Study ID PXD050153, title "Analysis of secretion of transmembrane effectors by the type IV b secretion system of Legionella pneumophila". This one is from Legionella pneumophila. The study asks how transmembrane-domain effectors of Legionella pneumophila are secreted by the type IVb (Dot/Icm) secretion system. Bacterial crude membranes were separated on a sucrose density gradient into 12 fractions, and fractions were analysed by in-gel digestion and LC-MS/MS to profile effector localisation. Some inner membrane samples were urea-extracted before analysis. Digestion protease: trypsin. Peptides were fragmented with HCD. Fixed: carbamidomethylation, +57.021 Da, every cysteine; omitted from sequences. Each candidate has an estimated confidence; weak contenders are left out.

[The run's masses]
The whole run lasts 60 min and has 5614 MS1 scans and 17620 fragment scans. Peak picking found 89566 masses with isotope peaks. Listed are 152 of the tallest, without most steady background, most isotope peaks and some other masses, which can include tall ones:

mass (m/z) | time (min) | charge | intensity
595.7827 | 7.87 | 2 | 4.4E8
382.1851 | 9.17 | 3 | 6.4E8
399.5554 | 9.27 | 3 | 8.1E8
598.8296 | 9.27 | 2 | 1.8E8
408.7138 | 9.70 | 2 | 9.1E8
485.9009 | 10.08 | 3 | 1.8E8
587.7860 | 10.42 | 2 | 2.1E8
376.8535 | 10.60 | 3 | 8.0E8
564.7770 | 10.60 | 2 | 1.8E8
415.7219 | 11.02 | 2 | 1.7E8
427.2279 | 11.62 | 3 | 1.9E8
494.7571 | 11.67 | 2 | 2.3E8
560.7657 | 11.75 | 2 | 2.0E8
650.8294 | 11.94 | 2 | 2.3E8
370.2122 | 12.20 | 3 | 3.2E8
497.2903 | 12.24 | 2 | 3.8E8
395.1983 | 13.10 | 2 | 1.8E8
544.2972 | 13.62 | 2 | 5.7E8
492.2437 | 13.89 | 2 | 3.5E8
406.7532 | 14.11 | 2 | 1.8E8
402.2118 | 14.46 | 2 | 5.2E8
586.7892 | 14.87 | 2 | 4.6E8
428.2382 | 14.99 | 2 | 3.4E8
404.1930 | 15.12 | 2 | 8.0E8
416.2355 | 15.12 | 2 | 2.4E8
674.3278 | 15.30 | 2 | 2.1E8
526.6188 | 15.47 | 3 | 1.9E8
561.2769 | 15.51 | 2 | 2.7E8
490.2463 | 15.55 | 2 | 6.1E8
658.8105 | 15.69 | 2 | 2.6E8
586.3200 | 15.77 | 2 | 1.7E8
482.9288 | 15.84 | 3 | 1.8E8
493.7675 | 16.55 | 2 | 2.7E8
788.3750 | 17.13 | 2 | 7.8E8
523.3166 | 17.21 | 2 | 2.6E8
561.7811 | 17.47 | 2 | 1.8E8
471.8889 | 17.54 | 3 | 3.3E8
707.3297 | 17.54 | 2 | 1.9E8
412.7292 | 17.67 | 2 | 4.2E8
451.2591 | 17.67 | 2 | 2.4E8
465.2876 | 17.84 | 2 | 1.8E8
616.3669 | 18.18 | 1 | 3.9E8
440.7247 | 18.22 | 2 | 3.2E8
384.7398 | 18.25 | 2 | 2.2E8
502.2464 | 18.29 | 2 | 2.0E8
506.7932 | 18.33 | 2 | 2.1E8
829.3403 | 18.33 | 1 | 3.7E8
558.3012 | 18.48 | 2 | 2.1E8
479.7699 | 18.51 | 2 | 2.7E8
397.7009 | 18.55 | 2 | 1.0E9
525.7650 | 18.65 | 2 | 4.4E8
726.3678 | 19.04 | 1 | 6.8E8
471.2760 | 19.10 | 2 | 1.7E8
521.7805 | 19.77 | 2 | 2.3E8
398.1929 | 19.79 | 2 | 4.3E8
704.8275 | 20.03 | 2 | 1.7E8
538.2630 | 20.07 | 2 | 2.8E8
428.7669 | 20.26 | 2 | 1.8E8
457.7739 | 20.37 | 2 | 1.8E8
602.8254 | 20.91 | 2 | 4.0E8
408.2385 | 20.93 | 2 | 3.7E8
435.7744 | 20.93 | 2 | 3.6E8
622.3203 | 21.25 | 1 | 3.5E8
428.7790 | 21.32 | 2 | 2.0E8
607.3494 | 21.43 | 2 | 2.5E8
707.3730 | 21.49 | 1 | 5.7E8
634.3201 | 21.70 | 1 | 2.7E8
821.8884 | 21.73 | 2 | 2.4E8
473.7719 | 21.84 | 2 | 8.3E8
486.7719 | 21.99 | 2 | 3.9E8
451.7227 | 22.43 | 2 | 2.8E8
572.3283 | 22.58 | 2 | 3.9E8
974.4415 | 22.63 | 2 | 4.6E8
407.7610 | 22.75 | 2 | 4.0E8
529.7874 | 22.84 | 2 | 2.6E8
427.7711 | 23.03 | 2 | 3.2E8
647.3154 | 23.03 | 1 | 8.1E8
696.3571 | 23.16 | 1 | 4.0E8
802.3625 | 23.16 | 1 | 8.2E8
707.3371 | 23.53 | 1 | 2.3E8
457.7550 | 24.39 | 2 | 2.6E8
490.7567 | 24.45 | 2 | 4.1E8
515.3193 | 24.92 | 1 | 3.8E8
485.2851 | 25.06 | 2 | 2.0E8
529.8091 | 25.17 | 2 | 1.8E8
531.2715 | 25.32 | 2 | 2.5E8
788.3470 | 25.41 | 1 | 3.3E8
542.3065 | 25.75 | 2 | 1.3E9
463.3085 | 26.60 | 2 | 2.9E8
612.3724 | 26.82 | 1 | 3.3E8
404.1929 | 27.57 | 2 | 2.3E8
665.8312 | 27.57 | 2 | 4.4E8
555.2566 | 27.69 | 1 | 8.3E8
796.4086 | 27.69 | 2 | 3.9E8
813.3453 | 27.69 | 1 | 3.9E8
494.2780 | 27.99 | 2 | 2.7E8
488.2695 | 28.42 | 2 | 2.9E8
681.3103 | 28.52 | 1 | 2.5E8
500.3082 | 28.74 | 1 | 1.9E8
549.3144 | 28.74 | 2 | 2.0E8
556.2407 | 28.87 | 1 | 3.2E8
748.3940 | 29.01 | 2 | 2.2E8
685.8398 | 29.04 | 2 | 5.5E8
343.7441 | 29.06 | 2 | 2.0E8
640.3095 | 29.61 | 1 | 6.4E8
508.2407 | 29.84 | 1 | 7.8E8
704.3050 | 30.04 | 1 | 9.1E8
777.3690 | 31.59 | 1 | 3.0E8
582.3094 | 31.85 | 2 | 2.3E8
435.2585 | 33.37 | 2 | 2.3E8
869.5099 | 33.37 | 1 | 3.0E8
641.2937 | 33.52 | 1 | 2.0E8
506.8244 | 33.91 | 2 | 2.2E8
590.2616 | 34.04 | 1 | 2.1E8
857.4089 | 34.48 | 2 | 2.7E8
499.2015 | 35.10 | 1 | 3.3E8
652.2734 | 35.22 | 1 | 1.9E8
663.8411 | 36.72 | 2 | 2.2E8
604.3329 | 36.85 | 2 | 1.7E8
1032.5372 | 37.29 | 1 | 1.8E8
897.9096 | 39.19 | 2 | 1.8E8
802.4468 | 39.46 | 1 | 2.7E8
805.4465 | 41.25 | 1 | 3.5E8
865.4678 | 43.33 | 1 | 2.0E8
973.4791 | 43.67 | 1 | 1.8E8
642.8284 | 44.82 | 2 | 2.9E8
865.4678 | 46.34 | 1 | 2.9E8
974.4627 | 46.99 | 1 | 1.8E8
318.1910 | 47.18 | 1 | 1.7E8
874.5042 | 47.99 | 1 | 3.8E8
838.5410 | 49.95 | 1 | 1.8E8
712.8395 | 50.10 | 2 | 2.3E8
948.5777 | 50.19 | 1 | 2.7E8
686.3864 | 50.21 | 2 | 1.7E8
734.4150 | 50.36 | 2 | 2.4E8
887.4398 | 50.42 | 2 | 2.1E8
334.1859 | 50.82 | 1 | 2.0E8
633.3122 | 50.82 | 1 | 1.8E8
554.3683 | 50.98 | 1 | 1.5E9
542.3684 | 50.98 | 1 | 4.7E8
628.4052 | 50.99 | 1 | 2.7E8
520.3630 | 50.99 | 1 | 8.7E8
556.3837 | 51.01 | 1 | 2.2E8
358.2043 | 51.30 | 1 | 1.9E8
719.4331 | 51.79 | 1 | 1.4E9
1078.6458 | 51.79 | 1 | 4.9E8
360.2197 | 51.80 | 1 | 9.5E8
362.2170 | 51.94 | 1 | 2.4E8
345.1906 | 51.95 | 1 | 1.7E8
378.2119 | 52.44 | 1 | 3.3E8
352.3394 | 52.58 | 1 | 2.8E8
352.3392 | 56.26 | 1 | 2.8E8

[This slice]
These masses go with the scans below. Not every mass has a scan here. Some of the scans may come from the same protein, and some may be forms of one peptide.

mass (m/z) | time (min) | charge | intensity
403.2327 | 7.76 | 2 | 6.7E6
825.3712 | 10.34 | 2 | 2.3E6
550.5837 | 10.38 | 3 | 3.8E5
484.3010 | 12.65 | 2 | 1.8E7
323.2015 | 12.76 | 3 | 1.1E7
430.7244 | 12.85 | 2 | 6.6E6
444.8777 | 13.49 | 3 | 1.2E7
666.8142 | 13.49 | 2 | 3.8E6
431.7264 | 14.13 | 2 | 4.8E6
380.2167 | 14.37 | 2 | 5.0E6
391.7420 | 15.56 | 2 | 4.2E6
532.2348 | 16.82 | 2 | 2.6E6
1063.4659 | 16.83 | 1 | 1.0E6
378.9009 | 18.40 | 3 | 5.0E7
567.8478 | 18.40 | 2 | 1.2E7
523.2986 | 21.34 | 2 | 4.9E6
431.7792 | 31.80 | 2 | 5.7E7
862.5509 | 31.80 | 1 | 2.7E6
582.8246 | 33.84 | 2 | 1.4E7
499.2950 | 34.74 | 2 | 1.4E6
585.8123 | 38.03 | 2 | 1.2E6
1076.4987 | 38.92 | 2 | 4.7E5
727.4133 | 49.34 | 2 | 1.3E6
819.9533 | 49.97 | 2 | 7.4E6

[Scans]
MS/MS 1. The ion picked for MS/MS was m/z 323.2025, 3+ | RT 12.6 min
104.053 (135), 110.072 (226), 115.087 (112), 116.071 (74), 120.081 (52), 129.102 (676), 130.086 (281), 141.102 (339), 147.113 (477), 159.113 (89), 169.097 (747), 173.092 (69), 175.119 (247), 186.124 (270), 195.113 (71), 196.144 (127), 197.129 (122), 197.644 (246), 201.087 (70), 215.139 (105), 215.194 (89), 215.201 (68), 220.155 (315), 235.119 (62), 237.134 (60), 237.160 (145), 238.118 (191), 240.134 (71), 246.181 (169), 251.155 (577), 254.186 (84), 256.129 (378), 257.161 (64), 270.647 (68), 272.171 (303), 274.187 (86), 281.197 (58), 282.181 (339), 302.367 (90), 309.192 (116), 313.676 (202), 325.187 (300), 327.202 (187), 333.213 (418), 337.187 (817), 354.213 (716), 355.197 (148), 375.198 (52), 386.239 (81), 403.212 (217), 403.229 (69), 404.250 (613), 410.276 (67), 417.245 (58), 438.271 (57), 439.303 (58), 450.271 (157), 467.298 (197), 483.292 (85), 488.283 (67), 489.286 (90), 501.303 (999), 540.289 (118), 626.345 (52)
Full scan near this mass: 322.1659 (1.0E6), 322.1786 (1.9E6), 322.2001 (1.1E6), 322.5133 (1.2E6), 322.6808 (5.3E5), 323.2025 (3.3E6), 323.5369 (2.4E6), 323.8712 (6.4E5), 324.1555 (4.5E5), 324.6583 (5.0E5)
Proposed sequence: GKPALPASVK
P(correct): 99%
Protein: Cytochrome b (O6C86_15920, A0AAQ2I444)
Fragment ions:
| m/z | ion |
|---|---|
| 147.113 | y1 |
| 246.181 | y2 |
| 333.213 | y3 |
| 404.250 | y4 |
| 501.303 | y5 |
| 251.155 | y5^2 |
| 186.124 | b2 |
| 354.213 | b4 |
| 467.298 | b5 |
| 129.102 | y1-H2O |
| 130.086 | y1-NH3 |
| 386.239 | y4-H2O |
| 483.292 | y5-H2O |
| 169.097 | b2-NH3 |
| 337.187 | b4-NH3 |
| 450.271 | b5-NH3 |
| 309.192 | b7-H2O^2 |
| 439.303 | a5 |
| 238.118 | int PAS-H2O |
| 256.129 | int PAS |
| 282.181 | int PAL |
| 355.197 | int PASV |
| 410.276 | int KPAL |

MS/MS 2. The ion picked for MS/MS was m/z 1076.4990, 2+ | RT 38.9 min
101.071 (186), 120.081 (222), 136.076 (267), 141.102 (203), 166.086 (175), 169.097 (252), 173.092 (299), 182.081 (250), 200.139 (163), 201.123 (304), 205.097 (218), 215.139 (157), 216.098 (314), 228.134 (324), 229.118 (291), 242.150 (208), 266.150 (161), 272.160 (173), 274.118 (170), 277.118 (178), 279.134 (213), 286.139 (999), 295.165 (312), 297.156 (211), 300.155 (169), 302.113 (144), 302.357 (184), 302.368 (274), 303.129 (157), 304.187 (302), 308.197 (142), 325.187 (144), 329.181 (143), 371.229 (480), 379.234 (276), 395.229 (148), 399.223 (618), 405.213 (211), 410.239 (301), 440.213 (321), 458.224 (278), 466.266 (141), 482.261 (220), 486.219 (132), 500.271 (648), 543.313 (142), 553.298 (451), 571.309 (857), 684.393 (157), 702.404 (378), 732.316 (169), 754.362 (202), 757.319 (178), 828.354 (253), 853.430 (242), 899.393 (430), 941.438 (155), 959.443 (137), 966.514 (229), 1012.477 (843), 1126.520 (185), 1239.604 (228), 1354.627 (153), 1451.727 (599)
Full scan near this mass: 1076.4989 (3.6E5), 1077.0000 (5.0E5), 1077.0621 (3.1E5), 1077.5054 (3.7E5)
Proposed sequence: APPLSCSDAINLDGGSSSQLY
P(correct): 99%
Protein: Phosphodiester glycosidase family protein (JBJ86_14905, A0A128S8I3)
Fragment ions:
| m/z | ion |
|---|---|
| 182.081 | y1 |
| 295.165 | y2 |
| 169.097 | b2 |
| 266.150 | b3 |
| 379.234 | b4 |
| 466.266 | b5 |
| 828.354 | b8 |
| 899.393 | b9 |
| 1012.477 | b10 |
| 1126.520 | b11 |
| 1239.604 | b12 |
| 1354.627 | b13 |
| 405.213 | y3-H2O |
| 141.102 | a2 |
| 286.139 | int LDG |
| 300.155 | int DAI |
| 303.129 | int SSQ |
| 308.197 | int PPL |
| 329.181 | int SQL |
| 395.229 | int PPLS |
| 101.071 | Imm-Q |
| 136.076 | Imm-Y |

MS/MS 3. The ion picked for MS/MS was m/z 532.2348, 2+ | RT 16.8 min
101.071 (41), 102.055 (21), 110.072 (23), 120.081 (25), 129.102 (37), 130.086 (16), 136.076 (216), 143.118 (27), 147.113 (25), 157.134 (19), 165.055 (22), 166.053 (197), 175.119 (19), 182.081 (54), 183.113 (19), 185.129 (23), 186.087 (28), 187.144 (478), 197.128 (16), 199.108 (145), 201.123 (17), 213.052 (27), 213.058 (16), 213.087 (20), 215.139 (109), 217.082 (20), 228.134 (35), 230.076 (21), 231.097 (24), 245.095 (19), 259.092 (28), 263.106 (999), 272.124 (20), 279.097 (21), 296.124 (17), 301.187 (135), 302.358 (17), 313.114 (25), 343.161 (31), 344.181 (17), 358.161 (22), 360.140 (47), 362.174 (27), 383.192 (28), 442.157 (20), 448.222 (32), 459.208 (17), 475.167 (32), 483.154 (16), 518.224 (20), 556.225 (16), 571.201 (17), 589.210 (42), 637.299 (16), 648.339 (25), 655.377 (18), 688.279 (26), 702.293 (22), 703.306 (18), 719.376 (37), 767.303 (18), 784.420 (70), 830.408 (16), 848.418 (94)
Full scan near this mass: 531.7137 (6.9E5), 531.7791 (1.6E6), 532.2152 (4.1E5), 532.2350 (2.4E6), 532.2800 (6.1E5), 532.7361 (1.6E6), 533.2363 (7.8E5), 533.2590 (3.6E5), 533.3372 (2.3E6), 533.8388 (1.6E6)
Proposed sequence: INDTEEVPM(ox)
P(correct): 99%
Protein: Inner membrane protein AmpE (JBJ86_03340, A0AAN5PEY7)
Fragment ions:
| m/z | ion |
|---|---|
| 166.053 | y1 |
| 263.106 | y2 |
| 362.174 | y3 |
| 228.134 | b2 |
| 343.161 | b3 |
| 702.293 | b6 |
| 199.108 | y2-CH4SO |
| 245.095 | y2-H2O |
| 556.225 | b5-NH3 |
| 358.161 | int EEV |
| 360.140 | int TEE |
| 459.208 | int TEEV |
| 475.167 | int DTEE |
| 102.055 | Imm-E |

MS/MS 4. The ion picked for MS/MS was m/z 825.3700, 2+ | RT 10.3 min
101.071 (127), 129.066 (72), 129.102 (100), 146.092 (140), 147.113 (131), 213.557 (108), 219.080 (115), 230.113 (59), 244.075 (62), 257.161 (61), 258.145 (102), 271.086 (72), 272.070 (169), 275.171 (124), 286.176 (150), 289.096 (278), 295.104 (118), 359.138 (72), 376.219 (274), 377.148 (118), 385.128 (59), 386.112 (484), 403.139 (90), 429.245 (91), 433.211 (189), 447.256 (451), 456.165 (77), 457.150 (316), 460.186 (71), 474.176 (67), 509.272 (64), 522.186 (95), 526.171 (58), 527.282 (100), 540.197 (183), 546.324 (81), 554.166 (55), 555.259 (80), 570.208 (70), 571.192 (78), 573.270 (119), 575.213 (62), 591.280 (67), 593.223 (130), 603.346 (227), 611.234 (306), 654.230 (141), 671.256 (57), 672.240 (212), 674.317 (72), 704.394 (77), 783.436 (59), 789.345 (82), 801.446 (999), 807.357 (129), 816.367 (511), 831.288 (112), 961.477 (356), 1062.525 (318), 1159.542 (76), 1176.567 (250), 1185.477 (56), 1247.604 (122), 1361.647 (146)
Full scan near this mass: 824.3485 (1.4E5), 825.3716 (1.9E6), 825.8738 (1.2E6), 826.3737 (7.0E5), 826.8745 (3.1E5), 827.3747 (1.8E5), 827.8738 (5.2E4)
Proposed sequence: QCNANTCPTGVATQK
P(correct): 99%
Protein: FMN-binding glutamate synthase family protein (C3928_00765, A0A2S6F9E0)
Fragment ions:
| m/z | ion |
|---|---|
| 147.113 | y1 |
| 275.171 | y2 |
| 376.219 | y3 |
| 447.256 | y4 |
| 546.324 | y5 |
| 603.346 | y6 |
| 704.394 | y7 |
| 801.446 | y8 |
| 961.477 | y9 |
| 1062.525 | y10 |
| 1176.567 | y11 |
| 1247.604 | y12 |
| 1361.647 | y13 |
| 289.096 | b2 |
| 403.139 | b3 |
| 474.176 | b4 |
| 129.102 | y1-H2O |
| 257.161 | y2-H2O |
| 258.145 | y2-NH3 |
| 429.245 | y4-H2O |
| 783.436 | y8-H2O |
| 1159.542 | y11-NH3 |
| 271.086 | b2-H2O |
| 272.070 | b2-NH3 |
| 385.128 | b3-H2O |
| 386.112 | b3-NH3 |
| 456.165 | b4-H2O |
| 457.150 | b4-NH3 |
| 570.208 | b5-H2O |
| 571.192 | b5-NH3 |
| 671.256 | b6-H2O |
| 672.240 | b6-NH3 |
| 831.288 | b7-H2O |
| 1185.477 | b11-H2O |
| 101.071 | a1 |
| 816.367 | parent-H2O^2 |
| 230.113 | int TQ |
| 359.138 | int TCP |
| 460.186 | int TCPT |
| 527.282 | int PTGVAT |

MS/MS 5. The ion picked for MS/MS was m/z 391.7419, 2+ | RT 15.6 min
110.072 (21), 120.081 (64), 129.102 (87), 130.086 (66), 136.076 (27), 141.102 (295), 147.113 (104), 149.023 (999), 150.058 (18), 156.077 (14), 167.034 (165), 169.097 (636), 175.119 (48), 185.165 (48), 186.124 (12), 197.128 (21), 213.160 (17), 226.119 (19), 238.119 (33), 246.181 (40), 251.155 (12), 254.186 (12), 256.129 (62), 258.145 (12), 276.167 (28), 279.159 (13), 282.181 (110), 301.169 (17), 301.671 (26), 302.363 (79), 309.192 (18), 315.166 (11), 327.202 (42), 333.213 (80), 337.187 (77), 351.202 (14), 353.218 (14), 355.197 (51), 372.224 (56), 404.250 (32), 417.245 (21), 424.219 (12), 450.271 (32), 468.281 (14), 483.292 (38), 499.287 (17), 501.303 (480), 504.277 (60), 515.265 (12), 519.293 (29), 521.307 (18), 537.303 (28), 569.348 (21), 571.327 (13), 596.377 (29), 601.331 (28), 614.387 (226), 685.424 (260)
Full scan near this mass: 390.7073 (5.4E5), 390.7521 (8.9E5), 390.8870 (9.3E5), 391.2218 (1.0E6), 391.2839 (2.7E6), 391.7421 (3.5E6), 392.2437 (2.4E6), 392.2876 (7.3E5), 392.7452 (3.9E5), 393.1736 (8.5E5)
Relative to scan 1, this peptide measures about 185.12 Da lighter. Recurring here: scan 1's y1, y2, y3, y4, y5 and y5^2. Moved by the same mass: scan 1's b4 to 169.097 (b2 here), b5 to 282.181 (b3 here).
Proposed sequence: PALPASVK
P(correct): 99%
Protein: Cytochrome b (O6C86_15920, A0AAQ2I444)
Fragment ions:
| m/z | ion |
|---|---|
| 147.113 | y1 |
| 246.181 | y2 |
| 333.213 | y3 |
| 404.250 | y4 |
| 501.303 | y5 |
| 251.155 | y5^2 |
| 614.387 | y6 |
| 685.424 | y7 |
| 169.097 | b2 |
| 282.181 | b3 |
| 450.271 | b5 |
| 537.303 | b6 |
| 129.102 | y1-H2O |
| 130.086 | y1-NH3 |
| 483.292 | y5-H2O |
| 596.377 | y6-H2O |
| 519.293 | b6-H2O |
| 141.102 | a2 |
| 254.186 | a3 |
| 238.119 | int PAS-H2O |
| 256.129 | int PAS |
| 258.145 | int ASV |
| 353.218 | int ALPA |
| 355.197 | int PASV |

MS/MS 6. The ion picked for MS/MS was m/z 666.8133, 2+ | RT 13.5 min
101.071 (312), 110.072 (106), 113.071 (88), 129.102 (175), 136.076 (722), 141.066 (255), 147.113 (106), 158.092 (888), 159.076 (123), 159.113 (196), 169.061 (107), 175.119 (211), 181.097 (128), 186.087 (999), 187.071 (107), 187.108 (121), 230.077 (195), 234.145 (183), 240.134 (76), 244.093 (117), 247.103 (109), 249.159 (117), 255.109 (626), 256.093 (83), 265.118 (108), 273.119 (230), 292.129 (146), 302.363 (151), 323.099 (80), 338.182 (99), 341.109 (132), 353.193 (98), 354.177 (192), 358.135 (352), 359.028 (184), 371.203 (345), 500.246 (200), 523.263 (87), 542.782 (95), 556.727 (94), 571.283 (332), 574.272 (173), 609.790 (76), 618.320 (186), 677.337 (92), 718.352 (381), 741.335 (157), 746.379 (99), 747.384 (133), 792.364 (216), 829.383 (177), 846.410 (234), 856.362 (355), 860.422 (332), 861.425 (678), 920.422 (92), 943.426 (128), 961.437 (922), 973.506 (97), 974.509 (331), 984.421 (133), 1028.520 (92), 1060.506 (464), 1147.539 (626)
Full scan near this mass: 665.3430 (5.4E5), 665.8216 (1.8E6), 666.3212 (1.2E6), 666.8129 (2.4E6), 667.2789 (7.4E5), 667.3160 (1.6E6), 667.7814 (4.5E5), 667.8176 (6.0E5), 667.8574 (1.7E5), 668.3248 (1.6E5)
Proposed sequence: NASVDQFAEHSK
P(correct): 99%
Protein: Phosphodiester glycosidase family protein (JBJ86_14905, A0A128S8I3)
Fragment ions:
| m/z | ion |
|---|---|
| 147.113 | y1 |
| 234.145 | y2 |
| 371.203 | y3 |
| 500.246 | y4 |
| 571.283 | y5 |
| 718.352 | y6 |
| 846.410 | y7 |
| 961.437 | y8 |
| 1060.506 | y9 |
| 1147.539 | y10 |
| 574.272 | y10^2 |
| 609.790 | y11^2 |
| 186.087 | b2 |
| 273.119 | b3 |
| 129.102 | y1-H2O |
| 353.193 | y3-H2O |
| 829.383 | y7-NH3 |
| 943.426 | y8-H2O |
| 169.061 | b2-NH3 |
| 255.109 | b3-H2O |
| 256.093 | b3-NH3 |
| 354.177 | b4-H2O |
| 158.092 | a2 |
| 141.066 | int AS-H2O |
| 159.076 | int AS |
| 159.113 | int SV-CO |
| 187.108 | int SV |
| 244.093 | int DQ |
| 101.071 | Imm-Q |
| 110.072 | Imm-H |

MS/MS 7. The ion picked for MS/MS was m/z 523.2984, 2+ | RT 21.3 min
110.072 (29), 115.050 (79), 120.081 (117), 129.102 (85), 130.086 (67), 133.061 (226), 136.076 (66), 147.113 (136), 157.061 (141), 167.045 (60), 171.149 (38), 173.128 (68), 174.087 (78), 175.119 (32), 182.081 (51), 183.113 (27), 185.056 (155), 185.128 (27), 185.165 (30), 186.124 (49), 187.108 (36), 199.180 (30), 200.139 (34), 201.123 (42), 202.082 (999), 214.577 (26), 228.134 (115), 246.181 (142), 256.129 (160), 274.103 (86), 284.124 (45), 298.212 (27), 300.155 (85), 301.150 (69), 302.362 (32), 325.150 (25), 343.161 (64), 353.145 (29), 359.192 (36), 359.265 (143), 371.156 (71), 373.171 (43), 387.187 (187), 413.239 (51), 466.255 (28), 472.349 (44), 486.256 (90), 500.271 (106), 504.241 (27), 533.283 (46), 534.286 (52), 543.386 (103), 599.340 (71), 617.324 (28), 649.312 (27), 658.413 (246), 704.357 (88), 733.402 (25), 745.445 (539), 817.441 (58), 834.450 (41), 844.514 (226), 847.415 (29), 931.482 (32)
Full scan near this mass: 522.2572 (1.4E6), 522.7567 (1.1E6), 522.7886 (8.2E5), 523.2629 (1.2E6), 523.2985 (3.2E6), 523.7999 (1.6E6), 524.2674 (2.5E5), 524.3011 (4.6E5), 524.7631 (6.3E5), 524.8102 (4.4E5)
Proposed sequence: SNVSDAIIVK
P(correct): 99%
Protein: Phosphodiester glycosidase family protein (JBJ86_14905, A0A128S8I3)
Fragment ions:
| m/z | ion |
|---|---|
| 147.113 | y1 |
| 246.181 | y2 |
| 359.265 | y3 |
| 472.349 | y4 |
| 543.386 | y5 |
| 658.413 | y6 |
| 745.445 | y7 |
| 844.514 | y8 |
| 202.082 | b2 |
| 301.150 | b3 |
| 129.102 | y1-H2O |
| 130.086 | y1-NH3 |
| 185.056 | b2-NH3 |
| 284.124 | b3-NH3 |
| 371.156 | b4-NH3 |
| 174.087 | a2 |
| 185.128 | int AI |
| 187.108 | int VS |
| 274.103 | int SDA |
| 298.212 | int AII |
| 300.155 | int DAI |
| 373.171 | int VSDA |
| 387.187 | int SDAI |
| 413.239 | int DAII |

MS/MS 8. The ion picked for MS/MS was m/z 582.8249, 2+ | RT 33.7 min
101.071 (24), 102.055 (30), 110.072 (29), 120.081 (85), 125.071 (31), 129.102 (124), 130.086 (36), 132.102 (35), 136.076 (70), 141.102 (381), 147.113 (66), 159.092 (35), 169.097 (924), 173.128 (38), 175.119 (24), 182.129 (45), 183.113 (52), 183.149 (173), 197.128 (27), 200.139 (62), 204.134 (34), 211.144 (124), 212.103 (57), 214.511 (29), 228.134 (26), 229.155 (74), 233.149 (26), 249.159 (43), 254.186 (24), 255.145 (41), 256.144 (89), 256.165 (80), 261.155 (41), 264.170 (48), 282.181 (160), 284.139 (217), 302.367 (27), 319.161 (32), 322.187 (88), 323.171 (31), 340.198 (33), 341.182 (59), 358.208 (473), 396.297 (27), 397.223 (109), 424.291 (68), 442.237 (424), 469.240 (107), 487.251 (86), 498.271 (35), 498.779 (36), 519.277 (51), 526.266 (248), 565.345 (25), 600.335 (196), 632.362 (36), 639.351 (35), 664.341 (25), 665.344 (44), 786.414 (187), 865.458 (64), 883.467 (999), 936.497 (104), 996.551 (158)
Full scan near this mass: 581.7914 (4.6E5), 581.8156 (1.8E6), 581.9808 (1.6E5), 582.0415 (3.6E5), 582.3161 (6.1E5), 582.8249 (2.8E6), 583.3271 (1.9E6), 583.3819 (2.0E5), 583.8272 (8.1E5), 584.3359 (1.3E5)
Proposed sequence: APLPWIEPNK
P(correct): 99%
Protein: Cytochrome b (O6C86_15920, A0AAQ2I444)
Fragment ions:
| m/z | ion |
|---|---|
| 147.113 | y1 |
| 261.155 | y2 |
| 358.208 | y3 |
| 487.251 | y4 |
| 600.335 | y5 |
| 786.414 | y6 |
| 883.467 | y7 |
| 442.237 | y7^2 |
| 996.551 | y8 |
| 498.779 | y8^2 |
| 169.097 | b2 |
| 282.181 | b3 |
| 129.102 | y1-H2O |
| 130.086 | y1-NH3 |
| 340.198 | y3-H2O |
| 341.182 | y3-NH3 |
| 469.240 | y4-H2O |
| 865.458 | y7-H2O |
| 264.170 | b3-H2O |
| 141.102 | a2 |
| 254.186 | a3 |
| 183.149 | int PL-CO |
| 211.144 | int PL |
| 212.103 | int PN |
| 256.144 | int PW-CO |
| 284.139 | int PW |
| 397.223 | int LPW |
| 526.266 | int PWIE |
| 102.055 | Imm-E |
| 159.092 | Imm-W |

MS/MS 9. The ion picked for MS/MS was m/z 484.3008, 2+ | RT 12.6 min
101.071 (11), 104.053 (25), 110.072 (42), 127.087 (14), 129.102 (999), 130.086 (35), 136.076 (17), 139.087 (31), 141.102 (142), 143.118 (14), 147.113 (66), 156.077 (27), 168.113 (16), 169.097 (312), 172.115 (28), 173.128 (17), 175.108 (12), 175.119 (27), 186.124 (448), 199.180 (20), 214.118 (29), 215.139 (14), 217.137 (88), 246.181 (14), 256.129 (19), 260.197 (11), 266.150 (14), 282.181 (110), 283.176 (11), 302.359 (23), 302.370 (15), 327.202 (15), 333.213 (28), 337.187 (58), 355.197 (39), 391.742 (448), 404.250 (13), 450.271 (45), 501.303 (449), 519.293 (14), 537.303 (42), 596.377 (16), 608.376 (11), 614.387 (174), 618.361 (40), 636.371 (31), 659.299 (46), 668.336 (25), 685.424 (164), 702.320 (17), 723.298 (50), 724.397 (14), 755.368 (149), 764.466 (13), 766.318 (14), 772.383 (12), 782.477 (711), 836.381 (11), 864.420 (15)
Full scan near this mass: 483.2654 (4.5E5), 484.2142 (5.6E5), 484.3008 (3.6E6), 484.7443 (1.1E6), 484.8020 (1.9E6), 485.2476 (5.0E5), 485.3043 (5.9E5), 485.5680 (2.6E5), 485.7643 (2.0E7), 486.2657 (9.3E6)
The same neutral mass as scan 1, in a different charge state and at about the same time. Shared peaks include that scan's b2, y1, y2, y3, y4 and y5.
Proposed sequence: GKPALPASVK
P(correct): 99%
Protein: Cytochrome b (O6C86_15920, A0AAQ2I444)
Fragment ions:
| m/z | ion |
|---|---|
| 147.113 | y1 |
| 246.181 | y2 |
| 333.213 | y3 |
| 404.250 | y4 |
| 501.303 | y5 |
| 614.387 | y6 |
| 685.424 | y7 |
| 782.477 | y8 |
| 391.742 | y8^2 |
| 186.124 | b2 |
| 283.176 | b3 |
| 129.102 | y1-H2O |
| 130.086 | y1-NH3 |
| 596.377 | y6-H2O |
| 764.466 | y8-H2O |
| 168.113 | b2-H2O |
| 169.097 | b2-NH3 |
| 266.150 | b3-NH3 |
| 337.187 | b4-NH3 |
| 450.271 | b5-NH3 |
| 618.361 | b7-NH3 |
| 256.129 | int PAS |
| 282.181 | int PAL |
| 355.197 | int PASV |
| 537.303 | int PALPAS |

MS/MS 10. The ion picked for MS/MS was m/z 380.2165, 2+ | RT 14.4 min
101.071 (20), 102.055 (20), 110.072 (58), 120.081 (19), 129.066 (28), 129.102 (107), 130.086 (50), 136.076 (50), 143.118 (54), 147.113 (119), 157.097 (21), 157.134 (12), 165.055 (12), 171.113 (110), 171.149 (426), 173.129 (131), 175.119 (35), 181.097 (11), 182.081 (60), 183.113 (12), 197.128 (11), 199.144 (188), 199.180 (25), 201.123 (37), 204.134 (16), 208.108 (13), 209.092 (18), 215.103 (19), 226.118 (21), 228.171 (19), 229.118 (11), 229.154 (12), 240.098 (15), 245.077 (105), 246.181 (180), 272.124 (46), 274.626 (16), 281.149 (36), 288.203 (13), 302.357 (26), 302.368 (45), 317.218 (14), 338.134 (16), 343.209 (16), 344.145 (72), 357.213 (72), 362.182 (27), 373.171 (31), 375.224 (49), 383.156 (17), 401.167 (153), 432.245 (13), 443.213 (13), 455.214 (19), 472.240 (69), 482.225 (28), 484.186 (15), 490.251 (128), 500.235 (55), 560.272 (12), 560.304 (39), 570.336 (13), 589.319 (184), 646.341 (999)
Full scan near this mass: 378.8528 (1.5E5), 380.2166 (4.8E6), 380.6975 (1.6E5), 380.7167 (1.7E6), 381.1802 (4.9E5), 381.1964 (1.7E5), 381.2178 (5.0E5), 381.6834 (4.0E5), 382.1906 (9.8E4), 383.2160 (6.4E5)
Proposed sequence: IGVDEVK
P(correct): 98%
Protein: FMN-binding glutamate synthase family protein (C3928_00765, A0A2S6F9E0)
Fragment ions:
| m/z | ion |
|---|---|
| 147.113 | y1 |
| 246.181 | y2 |
| 375.224 | y3 |
| 490.251 | y4 |
| 589.319 | y5 |
| 646.341 | y6 |
| 171.113 | b2 |
| 129.102 | y1-H2O |
| 130.086 | y1-NH3 |
| 228.171 | y2-H2O |
| 229.154 | y2-NH3 |
| 357.213 | y3-H2O |
| 472.240 | y4-H2O |
| 143.118 | a2 |
| 157.097 | int GV |
| 201.123 | int EV-CO |
| 215.103 | int VD |
| 229.118 | int EV |
| 245.077 | int DE |
| 272.124 | int GVD |
| 344.145 | int VDE |
| 401.167 | int GVDE |
| 443.213 | int VDEV |
| 102.055 | Imm-E |

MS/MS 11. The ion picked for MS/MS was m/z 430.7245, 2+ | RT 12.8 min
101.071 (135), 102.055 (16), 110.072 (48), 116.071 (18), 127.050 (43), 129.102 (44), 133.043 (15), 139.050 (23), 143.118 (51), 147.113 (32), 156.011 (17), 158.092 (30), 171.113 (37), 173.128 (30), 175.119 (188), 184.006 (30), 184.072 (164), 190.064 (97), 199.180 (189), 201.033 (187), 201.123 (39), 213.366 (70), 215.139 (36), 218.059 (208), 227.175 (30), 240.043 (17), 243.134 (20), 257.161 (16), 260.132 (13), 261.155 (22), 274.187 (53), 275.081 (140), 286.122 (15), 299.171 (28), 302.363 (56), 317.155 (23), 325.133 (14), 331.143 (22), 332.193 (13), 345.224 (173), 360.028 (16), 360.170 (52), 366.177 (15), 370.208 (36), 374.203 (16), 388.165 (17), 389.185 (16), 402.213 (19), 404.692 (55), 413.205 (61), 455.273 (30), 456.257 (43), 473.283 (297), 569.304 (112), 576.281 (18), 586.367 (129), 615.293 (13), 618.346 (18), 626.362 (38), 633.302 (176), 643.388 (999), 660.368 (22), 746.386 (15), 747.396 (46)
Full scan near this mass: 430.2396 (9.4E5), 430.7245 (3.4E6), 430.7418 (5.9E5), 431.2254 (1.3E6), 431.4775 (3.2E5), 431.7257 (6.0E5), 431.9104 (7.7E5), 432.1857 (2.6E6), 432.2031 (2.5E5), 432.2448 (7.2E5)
Proposed sequence: GCGLQAVR
P(correct): 99%
Protein: Inner membrane protein AmpE (JBJ86_03340, A0AAN5PEY7)
Fragment ions:
| m/z | ion |
|---|---|
| 175.119 | y1 |
| 274.187 | y2 |
| 345.224 | y3 |
| 473.283 | y4 |
| 586.367 | y5 |
| 643.388 | y6 |
| 402.213 | y7^2 |
| 218.059 | b2 |
| 275.081 | b3 |
| 388.165 | b4 |
| 158.092 | y1-NH3 |
| 257.161 | y2-NH3 |
| 455.273 | y4-H2O |
| 456.257 | y4-NH3 |
| 626.362 | y6-NH3 |
| 190.064 | a2 |
| 360.170 | a4 |
| 143.118 | int GL-CO |
| 171.113 | int GL |
| 299.171 | int GLQ |
| 331.143 | int CGL |
| 370.208 | int GLQA |
| 101.071 | Imm-Q |
| 133.043 | Imm-C(cam) |

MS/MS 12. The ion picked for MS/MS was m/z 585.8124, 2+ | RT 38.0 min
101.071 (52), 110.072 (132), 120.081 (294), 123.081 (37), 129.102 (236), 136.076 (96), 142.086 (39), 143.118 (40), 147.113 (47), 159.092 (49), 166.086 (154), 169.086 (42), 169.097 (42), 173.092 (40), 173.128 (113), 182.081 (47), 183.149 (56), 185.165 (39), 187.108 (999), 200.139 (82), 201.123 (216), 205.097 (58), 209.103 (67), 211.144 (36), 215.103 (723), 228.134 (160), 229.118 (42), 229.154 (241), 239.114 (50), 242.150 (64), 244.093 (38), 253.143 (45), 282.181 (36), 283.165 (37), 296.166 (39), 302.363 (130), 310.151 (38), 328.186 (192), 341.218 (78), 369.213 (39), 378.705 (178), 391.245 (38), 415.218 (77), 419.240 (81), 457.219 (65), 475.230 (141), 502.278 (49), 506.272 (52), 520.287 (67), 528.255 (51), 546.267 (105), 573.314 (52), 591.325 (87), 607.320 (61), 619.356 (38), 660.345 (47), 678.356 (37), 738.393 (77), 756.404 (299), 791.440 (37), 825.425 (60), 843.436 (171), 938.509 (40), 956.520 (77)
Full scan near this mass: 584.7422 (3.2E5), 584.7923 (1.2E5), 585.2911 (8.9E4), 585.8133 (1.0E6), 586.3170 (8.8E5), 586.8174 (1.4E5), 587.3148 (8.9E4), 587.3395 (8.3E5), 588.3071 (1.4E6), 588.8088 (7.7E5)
Proposed sequence: DVLSPIAHTAF
P(correct): 99%
Protein: FMN-binding glutamate synthase family protein (C3928_00765, A0A2S6F9E0)
Fragment ions:
| m/z | ion |
|---|---|
| 166.086 | y1 |
| 475.230 | y4 |
| 546.267 | y5 |
| 756.404 | y7 |
| 378.705 | y7^2 |
| 843.436 | y8 |
| 956.520 | y9 |
| 215.103 | b2 |
| 328.186 | b3 |
| 415.218 | b4 |
| 457.219 | y4-H2O |
| 528.255 | y5-H2O |
| 738.393 | y7-H2O |
| 825.425 | y8-H2O |
| 938.509 | y9-H2O |
| 187.108 | a2 |
| 173.092 | int TA |
| 173.128 | int LS-CO |
| 183.149 | int PI-CO |
| 201.123 | int LS |
| 209.103 | int AH |
| 211.144 | int PI |
| 239.114 | int HT |
| 282.181 | int PIA |
| 310.151 | int AHT |
| 369.213 | int SPIA |
| 419.240 | int PIAH |
| 520.287 | int PIAHT |
| 591.325 | int PIAHTA |
| 110.072 | Imm-H |
| 120.081 | Imm-F |

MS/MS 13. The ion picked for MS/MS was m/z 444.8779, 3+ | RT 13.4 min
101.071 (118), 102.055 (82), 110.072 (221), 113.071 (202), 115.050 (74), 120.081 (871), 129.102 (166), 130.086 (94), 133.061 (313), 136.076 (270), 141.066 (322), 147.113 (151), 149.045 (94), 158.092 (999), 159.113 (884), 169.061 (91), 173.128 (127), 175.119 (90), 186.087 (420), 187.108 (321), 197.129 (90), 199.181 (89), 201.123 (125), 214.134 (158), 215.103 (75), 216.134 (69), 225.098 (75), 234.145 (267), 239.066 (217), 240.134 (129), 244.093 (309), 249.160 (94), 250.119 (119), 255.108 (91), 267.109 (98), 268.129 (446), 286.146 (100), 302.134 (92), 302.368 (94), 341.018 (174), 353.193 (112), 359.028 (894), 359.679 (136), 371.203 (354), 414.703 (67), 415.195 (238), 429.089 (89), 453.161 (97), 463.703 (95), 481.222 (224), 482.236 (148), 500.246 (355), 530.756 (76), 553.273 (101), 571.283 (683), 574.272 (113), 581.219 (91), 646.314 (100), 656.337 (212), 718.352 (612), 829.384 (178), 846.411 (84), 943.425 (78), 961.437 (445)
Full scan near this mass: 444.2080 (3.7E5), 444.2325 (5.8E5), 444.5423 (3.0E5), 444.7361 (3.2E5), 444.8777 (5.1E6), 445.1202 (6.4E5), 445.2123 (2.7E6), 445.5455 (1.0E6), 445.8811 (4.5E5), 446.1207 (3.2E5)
Same neutral mass as scan 6, in a different charge state and at about the same time. Recurring here: that scan's y2, y3, y4, y5, y6, y7, y8 and y10^2.
Proposed sequence: NASVDQFAEHSK
P(correct): 99%
Protein: Phosphodiester glycosidase family protein (JBJ86_14905, A0A128S8I3)
Fragment ions:
| m/z | ion |
|---|---|
| 147.113 | y1 |
| 234.145 | y2 |
| 371.203 | y3 |
| 500.246 | y4 |
| 571.283 | y5 |
| 286.146 | y5^2 |
| 718.352 | y6 |
| 359.679 | y6^2 |
| 846.411 | y7 |
| 961.437 | y8 |
| 481.222 | y8^2 |
| 530.756 | y9^2 |
| 574.272 | y10^2 |
| 186.087 | b2 |
| 129.102 | y1-H2O |
| 130.086 | y1-NH3 |
| 216.134 | y2-H2O |
| 353.193 | y3-H2O |
| 482.236 | y4-H2O |
| 553.273 | y5-H2O |
| 829.384 | y7-NH3 |
| 414.703 | y7-H2O^2 |
| 415.195 | y7-NH3^2 |
| 943.425 | y8-H2O |
| 169.061 | b2-NH3 |
| 255.108 | b3-H2O |
| 158.092 | a2 |
| 159.113 | int SV-CO |
| 187.108 | int SV |
| 215.103 | int VD |
| 225.098 | int HS |
| 244.093 | int DQ |
| 267.109 | int EH |
| 302.134 | int SVD |
| 101.071 | Imm-Q |
| 102.055 | Imm-E |
| 110.072 | Imm-H |
| 120.081 | Imm-F |

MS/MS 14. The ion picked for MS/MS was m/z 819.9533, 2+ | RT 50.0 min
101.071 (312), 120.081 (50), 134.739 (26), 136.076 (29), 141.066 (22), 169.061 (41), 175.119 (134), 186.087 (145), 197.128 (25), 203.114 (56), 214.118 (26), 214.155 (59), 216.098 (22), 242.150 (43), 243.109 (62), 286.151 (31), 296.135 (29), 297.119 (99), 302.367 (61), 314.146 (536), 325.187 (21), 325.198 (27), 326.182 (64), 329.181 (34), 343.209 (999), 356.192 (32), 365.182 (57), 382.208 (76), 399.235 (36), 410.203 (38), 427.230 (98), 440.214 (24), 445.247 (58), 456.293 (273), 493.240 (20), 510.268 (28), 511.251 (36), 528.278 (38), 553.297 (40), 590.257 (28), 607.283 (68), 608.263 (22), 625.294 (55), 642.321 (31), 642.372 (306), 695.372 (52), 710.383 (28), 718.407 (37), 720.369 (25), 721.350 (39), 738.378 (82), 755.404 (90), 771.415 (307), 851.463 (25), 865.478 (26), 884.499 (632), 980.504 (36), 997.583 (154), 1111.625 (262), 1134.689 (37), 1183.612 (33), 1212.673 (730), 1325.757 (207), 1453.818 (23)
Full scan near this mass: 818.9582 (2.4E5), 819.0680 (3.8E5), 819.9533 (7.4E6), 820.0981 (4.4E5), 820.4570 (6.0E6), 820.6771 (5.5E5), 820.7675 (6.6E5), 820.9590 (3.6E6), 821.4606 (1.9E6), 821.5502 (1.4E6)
Proposed sequence: ANQITNILEWIPAR
P(correct): 99%
Protein: Inner membrane protein AmpE (JBJ86_03340, A0AAN5PEY7)
Fragment ions:
| m/z | ion |
|---|---|
| 175.119 | y1 |
| 343.209 | y3 |
| 456.293 | y4 |
| 642.372 | y5 |
| 771.415 | y6 |
| 884.499 | y7 |
| 997.583 | y8 |
| 1111.625 | y9 |
| 1212.673 | y10 |
| 1325.757 | y11 |
| 1453.818 | y12 |
| 186.087 | b2 |
| 314.146 | b3 |
| 427.230 | b4 |
| 528.278 | b5 |
| 642.321 | b6 |
| 755.404 | b7 |
| 1183.612 | b10 |
| 325.198 | y3-H2O |
| 326.182 | y3-NH3 |
| 718.407 | y12-H2O^2 |
| 169.061 | b2-NH3 |
| 296.135 | b3-H2O |
| 297.119 | b3-NH3 |
| 410.203 | b4-NH3 |
| 510.268 | b5-H2O |
| 511.251 | b5-NH3 |
| 625.294 | b6-NH3 |
| 738.378 | b7-NH3 |
| 851.463 | b8-NH3 |
| 980.504 | b9-NH3 |
| 286.151 | a3 |
| 399.235 | a4 |
| 214.155 | int QI-CO |
| 216.098 | int TN |
| 242.150 | int QI |
| 243.109 | int NQ |
| 329.181 | int ITN |
| 356.192 | int NQI |
| 101.071 | Imm-Q |

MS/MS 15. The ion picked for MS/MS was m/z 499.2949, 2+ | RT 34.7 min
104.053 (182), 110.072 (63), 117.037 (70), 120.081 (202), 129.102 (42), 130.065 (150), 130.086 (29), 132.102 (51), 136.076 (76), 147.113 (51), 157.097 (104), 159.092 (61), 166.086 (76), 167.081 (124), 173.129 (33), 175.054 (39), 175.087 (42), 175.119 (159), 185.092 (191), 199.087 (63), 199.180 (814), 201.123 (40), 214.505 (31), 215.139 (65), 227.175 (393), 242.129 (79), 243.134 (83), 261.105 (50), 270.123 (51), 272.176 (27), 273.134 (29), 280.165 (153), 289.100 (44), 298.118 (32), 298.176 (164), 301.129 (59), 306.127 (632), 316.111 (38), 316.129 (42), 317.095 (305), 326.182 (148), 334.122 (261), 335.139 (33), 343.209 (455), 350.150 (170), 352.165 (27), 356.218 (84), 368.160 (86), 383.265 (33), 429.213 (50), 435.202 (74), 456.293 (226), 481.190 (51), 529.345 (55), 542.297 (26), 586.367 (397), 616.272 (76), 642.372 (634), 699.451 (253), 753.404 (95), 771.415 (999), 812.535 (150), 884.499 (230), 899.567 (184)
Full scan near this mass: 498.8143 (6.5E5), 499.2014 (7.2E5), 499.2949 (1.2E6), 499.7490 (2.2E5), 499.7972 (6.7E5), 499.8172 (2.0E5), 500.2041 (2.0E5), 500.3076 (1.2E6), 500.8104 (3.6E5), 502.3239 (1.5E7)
Compared with scan 14, this peptide measures about 641.32 Da lighter. Shared peaks include scan 14's y1, y3, y4, y5, y6 and y7. Shifted by that mass: that scan's b10 to 542.297 (b4 here).
Proposed sequence: ILEWIPAR
P(correct): 99%
Protein: Inner membrane protein AmpE (JBJ86_03340, A0AAN5PEY7)
Fragment ions:
| m/z | ion |
|---|---|
| 175.119 | y1 |
| 343.209 | y3 |
| 456.293 | y4 |
| 642.372 | y5 |
| 771.415 | y6 |
| 884.499 | y7 |
| 227.175 | b2 |
| 356.218 | b3 |
| 542.297 | b4 |
| 326.182 | y3-NH3 |
| 753.404 | y6-H2O |
| 199.180 | a2 |
| 215.139 | int LE-CO |
| 243.134 | int LE |
| 298.118 | int EW-H2O |
| 316.129 | int EW |
| 429.213 | int LEW |
| 159.092 | Imm-W |

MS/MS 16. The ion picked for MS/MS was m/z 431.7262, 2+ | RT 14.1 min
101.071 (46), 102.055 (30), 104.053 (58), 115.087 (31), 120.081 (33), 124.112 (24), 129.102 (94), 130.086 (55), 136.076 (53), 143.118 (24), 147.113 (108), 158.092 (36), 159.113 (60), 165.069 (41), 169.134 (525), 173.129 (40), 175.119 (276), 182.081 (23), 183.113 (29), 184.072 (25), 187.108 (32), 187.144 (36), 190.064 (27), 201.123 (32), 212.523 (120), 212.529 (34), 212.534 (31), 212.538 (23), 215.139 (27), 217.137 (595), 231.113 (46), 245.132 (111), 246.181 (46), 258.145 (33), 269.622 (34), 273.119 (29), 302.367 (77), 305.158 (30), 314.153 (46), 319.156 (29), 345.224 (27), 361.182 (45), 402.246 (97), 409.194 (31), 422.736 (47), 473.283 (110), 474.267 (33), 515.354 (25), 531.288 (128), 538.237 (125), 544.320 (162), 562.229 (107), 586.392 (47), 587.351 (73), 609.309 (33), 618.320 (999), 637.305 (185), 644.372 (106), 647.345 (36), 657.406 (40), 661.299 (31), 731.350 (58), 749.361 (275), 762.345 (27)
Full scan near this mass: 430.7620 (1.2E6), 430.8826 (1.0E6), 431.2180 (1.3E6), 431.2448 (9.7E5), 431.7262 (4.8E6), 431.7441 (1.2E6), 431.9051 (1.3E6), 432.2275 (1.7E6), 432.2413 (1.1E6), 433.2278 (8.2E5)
Proposed sequence: IMSVAADR
P(correct): 99%
Protein: Cytochrome b (O6C86_15920, A0AAQ2I444)
Fragment ions:
| m/z | ion |
|---|---|
| 175.119 | y1 |
| 361.182 | y3 |
| 531.288 | y5 |
| 618.320 | y6 |
| 749.361 | y7 |
| 245.132 | b2 |
| 158.092 | y1-NH3 |
| 273.119 | y2-NH3 |
| 731.350 | y7-H2O |
| 314.153 | b3-H2O |
| 217.137 | a2 |
| 159.113 | int SV-CO |
| 187.108 | int SV |
| 258.145 | int SVA |
| 104.053 | Imm-M |

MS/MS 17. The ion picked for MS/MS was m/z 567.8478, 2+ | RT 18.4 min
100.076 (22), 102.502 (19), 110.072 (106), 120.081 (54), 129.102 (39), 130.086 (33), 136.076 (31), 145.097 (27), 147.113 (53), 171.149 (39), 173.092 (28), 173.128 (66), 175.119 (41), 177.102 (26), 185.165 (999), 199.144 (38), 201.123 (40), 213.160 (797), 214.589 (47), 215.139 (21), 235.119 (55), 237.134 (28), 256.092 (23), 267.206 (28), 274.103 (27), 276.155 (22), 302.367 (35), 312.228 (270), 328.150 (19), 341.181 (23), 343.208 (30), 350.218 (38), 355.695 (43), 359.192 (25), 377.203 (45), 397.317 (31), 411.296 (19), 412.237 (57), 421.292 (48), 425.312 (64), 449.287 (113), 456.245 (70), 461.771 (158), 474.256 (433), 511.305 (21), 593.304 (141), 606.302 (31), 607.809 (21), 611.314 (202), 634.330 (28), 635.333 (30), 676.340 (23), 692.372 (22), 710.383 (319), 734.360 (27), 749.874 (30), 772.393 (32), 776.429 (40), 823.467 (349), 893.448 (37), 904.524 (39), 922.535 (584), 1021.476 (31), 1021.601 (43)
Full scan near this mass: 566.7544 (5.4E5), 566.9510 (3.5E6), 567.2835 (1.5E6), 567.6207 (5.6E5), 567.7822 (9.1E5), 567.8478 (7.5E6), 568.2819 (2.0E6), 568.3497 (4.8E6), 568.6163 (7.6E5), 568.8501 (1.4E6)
Proposed sequence: LVVIVHPTEK
P(correct): 99%
Protein: Small ribosomal subunit protein uS10 (rpsJ, Q5ZYP4)
Fragment ions:
| m/z | ion |
|---|---|
| 147.113 | y1 |
| 276.155 | y2 |
| 377.203 | y3 |
| 474.256 | y4 |
| 611.314 | y5 |
| 710.383 | y6 |
| 355.695 | y6^2 |
| 823.467 | y7 |
| 412.237 | y7^2 |
| 922.535 | y8 |
| 461.771 | y8^2 |
| 1021.601 | y9 |
| 511.305 | y9^2 |
| 213.160 | b2 |
| 312.228 | b3 |
| 425.312 | b4 |
| 129.102 | y1-H2O |
| 130.086 | y1-NH3 |
| 359.192 | y3-H2O |
| 456.245 | y4-H2O |
| 593.304 | y5-H2O |
| 692.372 | y6-H2O |
| 904.524 | y8-H2O |
| 185.165 | a2 |
| 397.317 | a4 |
| 171.149 | int VV-CO |
| 199.144 | int VV |
| 235.119 | int HP |
| 237.134 | int VH |
| 328.150 | int PTE |
| 350.218 | int IVH |
| 411.296 | int VVIV |
| 449.287 | int VIVH |
| 110.072 | Imm-H |

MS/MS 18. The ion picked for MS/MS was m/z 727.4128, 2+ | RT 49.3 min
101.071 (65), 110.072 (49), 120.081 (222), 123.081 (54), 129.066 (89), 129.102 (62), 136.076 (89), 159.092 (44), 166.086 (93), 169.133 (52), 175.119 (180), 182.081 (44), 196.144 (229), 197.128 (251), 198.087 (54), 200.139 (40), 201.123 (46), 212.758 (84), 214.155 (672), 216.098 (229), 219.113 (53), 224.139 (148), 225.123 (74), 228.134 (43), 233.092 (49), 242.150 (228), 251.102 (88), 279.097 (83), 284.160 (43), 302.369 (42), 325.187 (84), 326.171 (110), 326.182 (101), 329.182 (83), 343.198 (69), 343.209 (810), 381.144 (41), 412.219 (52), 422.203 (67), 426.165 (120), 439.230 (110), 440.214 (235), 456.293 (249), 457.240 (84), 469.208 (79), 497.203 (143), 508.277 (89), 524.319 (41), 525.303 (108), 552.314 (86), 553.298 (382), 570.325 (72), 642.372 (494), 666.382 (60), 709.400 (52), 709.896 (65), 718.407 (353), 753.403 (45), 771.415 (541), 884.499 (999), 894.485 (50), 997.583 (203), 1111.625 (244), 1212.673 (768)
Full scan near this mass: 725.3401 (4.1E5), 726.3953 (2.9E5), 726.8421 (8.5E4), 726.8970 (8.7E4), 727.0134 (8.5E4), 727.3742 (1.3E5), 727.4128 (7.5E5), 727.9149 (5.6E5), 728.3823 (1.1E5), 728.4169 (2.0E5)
Compared with scan 14, this peptide measures about 185.08 Da lighter. Recurring here: scan 14's y1, y3, y4, y5, y6, y7, y8 and y10. Moved by the same mass: scan 14's b4 to 242.150 (b2 here), b5 to 343.198 (b3 here), b6 to 457.240 (b4 here), b7 to 570.325 (b5 here).
Proposed sequence: QITNILEWIPAR
P(correct): 99%
Protein: Inner membrane protein AmpE (JBJ86_03340, A0AAN5PEY7)
Fragment ions:
| m/z | ion |
|---|---|
| 175.119 | y1 |
| 343.209 | y3 |
| 456.293 | y4 |
| 642.372 | y5 |
| 771.415 | y6 |
| 884.499 | y7 |
| 997.583 | y8 |
| 1212.673 | y10 |
| 242.150 | b2 |
| 343.198 | b3 |
| 457.240 | b4 |
| 570.325 | b5 |
| 326.182 | y3-NH3 |
| 753.403 | y6-H2O |
| 224.139 | b2-H2O |
| 225.123 | b2-NH3 |
| 325.187 | b3-H2O |
| 326.171 | b3-NH3 |
| 439.230 | b4-H2O |
| 440.214 | b4-NH3 |
| 552.314 | b5-H2O |
| 553.298 | b5-NH3 |
| 666.382 | b6-NH3 |
| 101.071 | a1 |
| 214.155 | a2 |
| 718.407 | parent-H2O^2 |
| 198.087 | int TN-H2O |
| 200.139 | int NI-CO |
| 216.098 | int TN |
| 228.134 | int NI |
| 329.182 | int ITN |
| 159.092 | Imm-W |

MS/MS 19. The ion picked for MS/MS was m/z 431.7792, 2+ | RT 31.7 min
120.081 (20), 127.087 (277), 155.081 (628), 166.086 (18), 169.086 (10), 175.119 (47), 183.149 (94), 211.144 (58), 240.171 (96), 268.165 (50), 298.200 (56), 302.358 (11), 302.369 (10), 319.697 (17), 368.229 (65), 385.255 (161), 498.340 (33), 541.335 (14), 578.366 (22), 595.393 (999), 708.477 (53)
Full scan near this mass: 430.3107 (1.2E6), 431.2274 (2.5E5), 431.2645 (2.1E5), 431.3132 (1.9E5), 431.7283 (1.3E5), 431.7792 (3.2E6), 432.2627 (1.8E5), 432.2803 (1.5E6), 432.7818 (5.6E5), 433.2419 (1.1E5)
Proposed sequence: GPIPLPIR
P(correct): 99%
Protein: Small ribosomal subunit protein uS10 (rpsJ, Q5ZYP4)
Fragment ions:
| m/z | ion |
|---|---|
| 175.119 | y1 |
| 385.255 | y3 |
| 498.340 | y4 |
| 595.393 | y5 |
| 298.200 | y5^2 |
| 708.477 | y6 |
| 155.081 | b2 |
| 268.165 | b3 |
| 368.229 | y3-NH3 |
| 578.366 | y5-NH3 |
| 127.087 | a2 |
| 240.171 | a3 |
| 183.149 | int PI-CO |
| 211.144 | int PI |

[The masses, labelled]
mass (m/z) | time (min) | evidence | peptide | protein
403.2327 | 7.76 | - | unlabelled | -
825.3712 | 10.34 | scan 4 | QCNANTCPTGVATQK | FMN-binding glutamate synthase family protein (A0A2S6F9E0)
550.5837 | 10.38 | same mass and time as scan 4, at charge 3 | QCNANTCPTGVATQK | FMN-binding glutamate synthase family protein (A0A2S6F9E0)
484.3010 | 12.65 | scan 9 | GKPALPASVK | Cytochrome b (A0AAQ2I444)
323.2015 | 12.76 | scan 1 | GKPALPASVK | Cytochrome b (A0AAQ2I444)
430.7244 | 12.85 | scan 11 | GCGLQAVR | Inner membrane protein AmpE (A0AAN5PEY7)
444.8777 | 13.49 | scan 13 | NASVDQFAEHSK | Phosphodiester glycosidase family protein (A0A128S8I3)
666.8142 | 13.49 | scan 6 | NASVDQFAEHSK | Phosphodiester glycosidase family protein (A0A128S8I3)
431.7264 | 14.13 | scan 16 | IMSVAADR | Cytochrome b (A0AAQ2I444)
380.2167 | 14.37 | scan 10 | IGVDEVK | FMN-binding glutamate synthase family protein (A0A2S6F9E0)
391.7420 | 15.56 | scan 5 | PALPASVK | Cytochrome b (A0AAQ2I444)
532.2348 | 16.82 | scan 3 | INDTEEVPM(ox) | Inner membrane protein AmpE (A0AAN5PEY7)
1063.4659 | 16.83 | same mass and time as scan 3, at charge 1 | INDTEEVPM(ox) | Inner membrane protein AmpE (A0AAN5PEY7)
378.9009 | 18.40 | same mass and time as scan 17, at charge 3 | LVVIVHPTEK | rpsJ
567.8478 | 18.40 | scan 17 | LVVIVHPTEK | rpsJ
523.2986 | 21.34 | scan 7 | SNVSDAIIVK | Phosphodiester glycosidase family protein (A0A128S8I3)
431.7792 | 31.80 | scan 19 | GPIPLPIR | rpsJ
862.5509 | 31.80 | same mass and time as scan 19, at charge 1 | GPIPLPIR | rpsJ
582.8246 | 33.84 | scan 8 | APLPWIEPNK | Cytochrome b (A0AAQ2I444)
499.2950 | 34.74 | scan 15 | ILEWIPAR | Inner membrane protein AmpE (A0AAN5PEY7)
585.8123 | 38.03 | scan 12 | DVLSPIAHTAF | FMN-binding glutamate synthase family protein (A0A2S6F9E0)
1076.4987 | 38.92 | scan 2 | APPLSCSDAINLDGGSSSQLY | Phosphodiester glycosidase family protein (A0A128S8I3)
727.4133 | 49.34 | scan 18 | QITNILEWIPAR | Inner membrane protein AmpE (A0AAN5PEY7)
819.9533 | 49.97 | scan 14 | ANQITNILEWIPAR | Inner membrane protein AmpE (A0AAN5PEY7)

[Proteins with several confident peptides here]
- Scans 1, 5, 8, 9 and 16: 4 peptides of Cytochrome b (O6C86_15920, A0AAQ2I444). These scans cover residues 71-80, 107-114 and 124-133 of its 182 residues.
- Scans 2, 6, 7 and 13: 3 peptides of Phosphodiester glycosidase family protein (JBJ86_14905, A0A128S8I3). These scans cover residues 84-95, 213-233 and 247-256 of its 258 residues.
- Scans 3, 11, 14, 15 and 18: 5 peptides of Inner membrane protein AmpE (JBJ86_03340, A0AAN5PEY7). These scans cover residues 167-180 and 216-232 of its 259 residues.
- Scans 4, 10 and 12: 3 peptides of FMN-binding glutamate synthase family protein (C3928_00765, A0A2S6F9E0). These scans cover residues 270-280, 417-431 and 482-488 of its 523 residues.
- Scans 17 and 19: 2 peptides of Small ribosomal subunit protein uS10 (rpsJ, Q5ZYP4). These scans cover residues 39-46 and 74-83 of its 105 residues.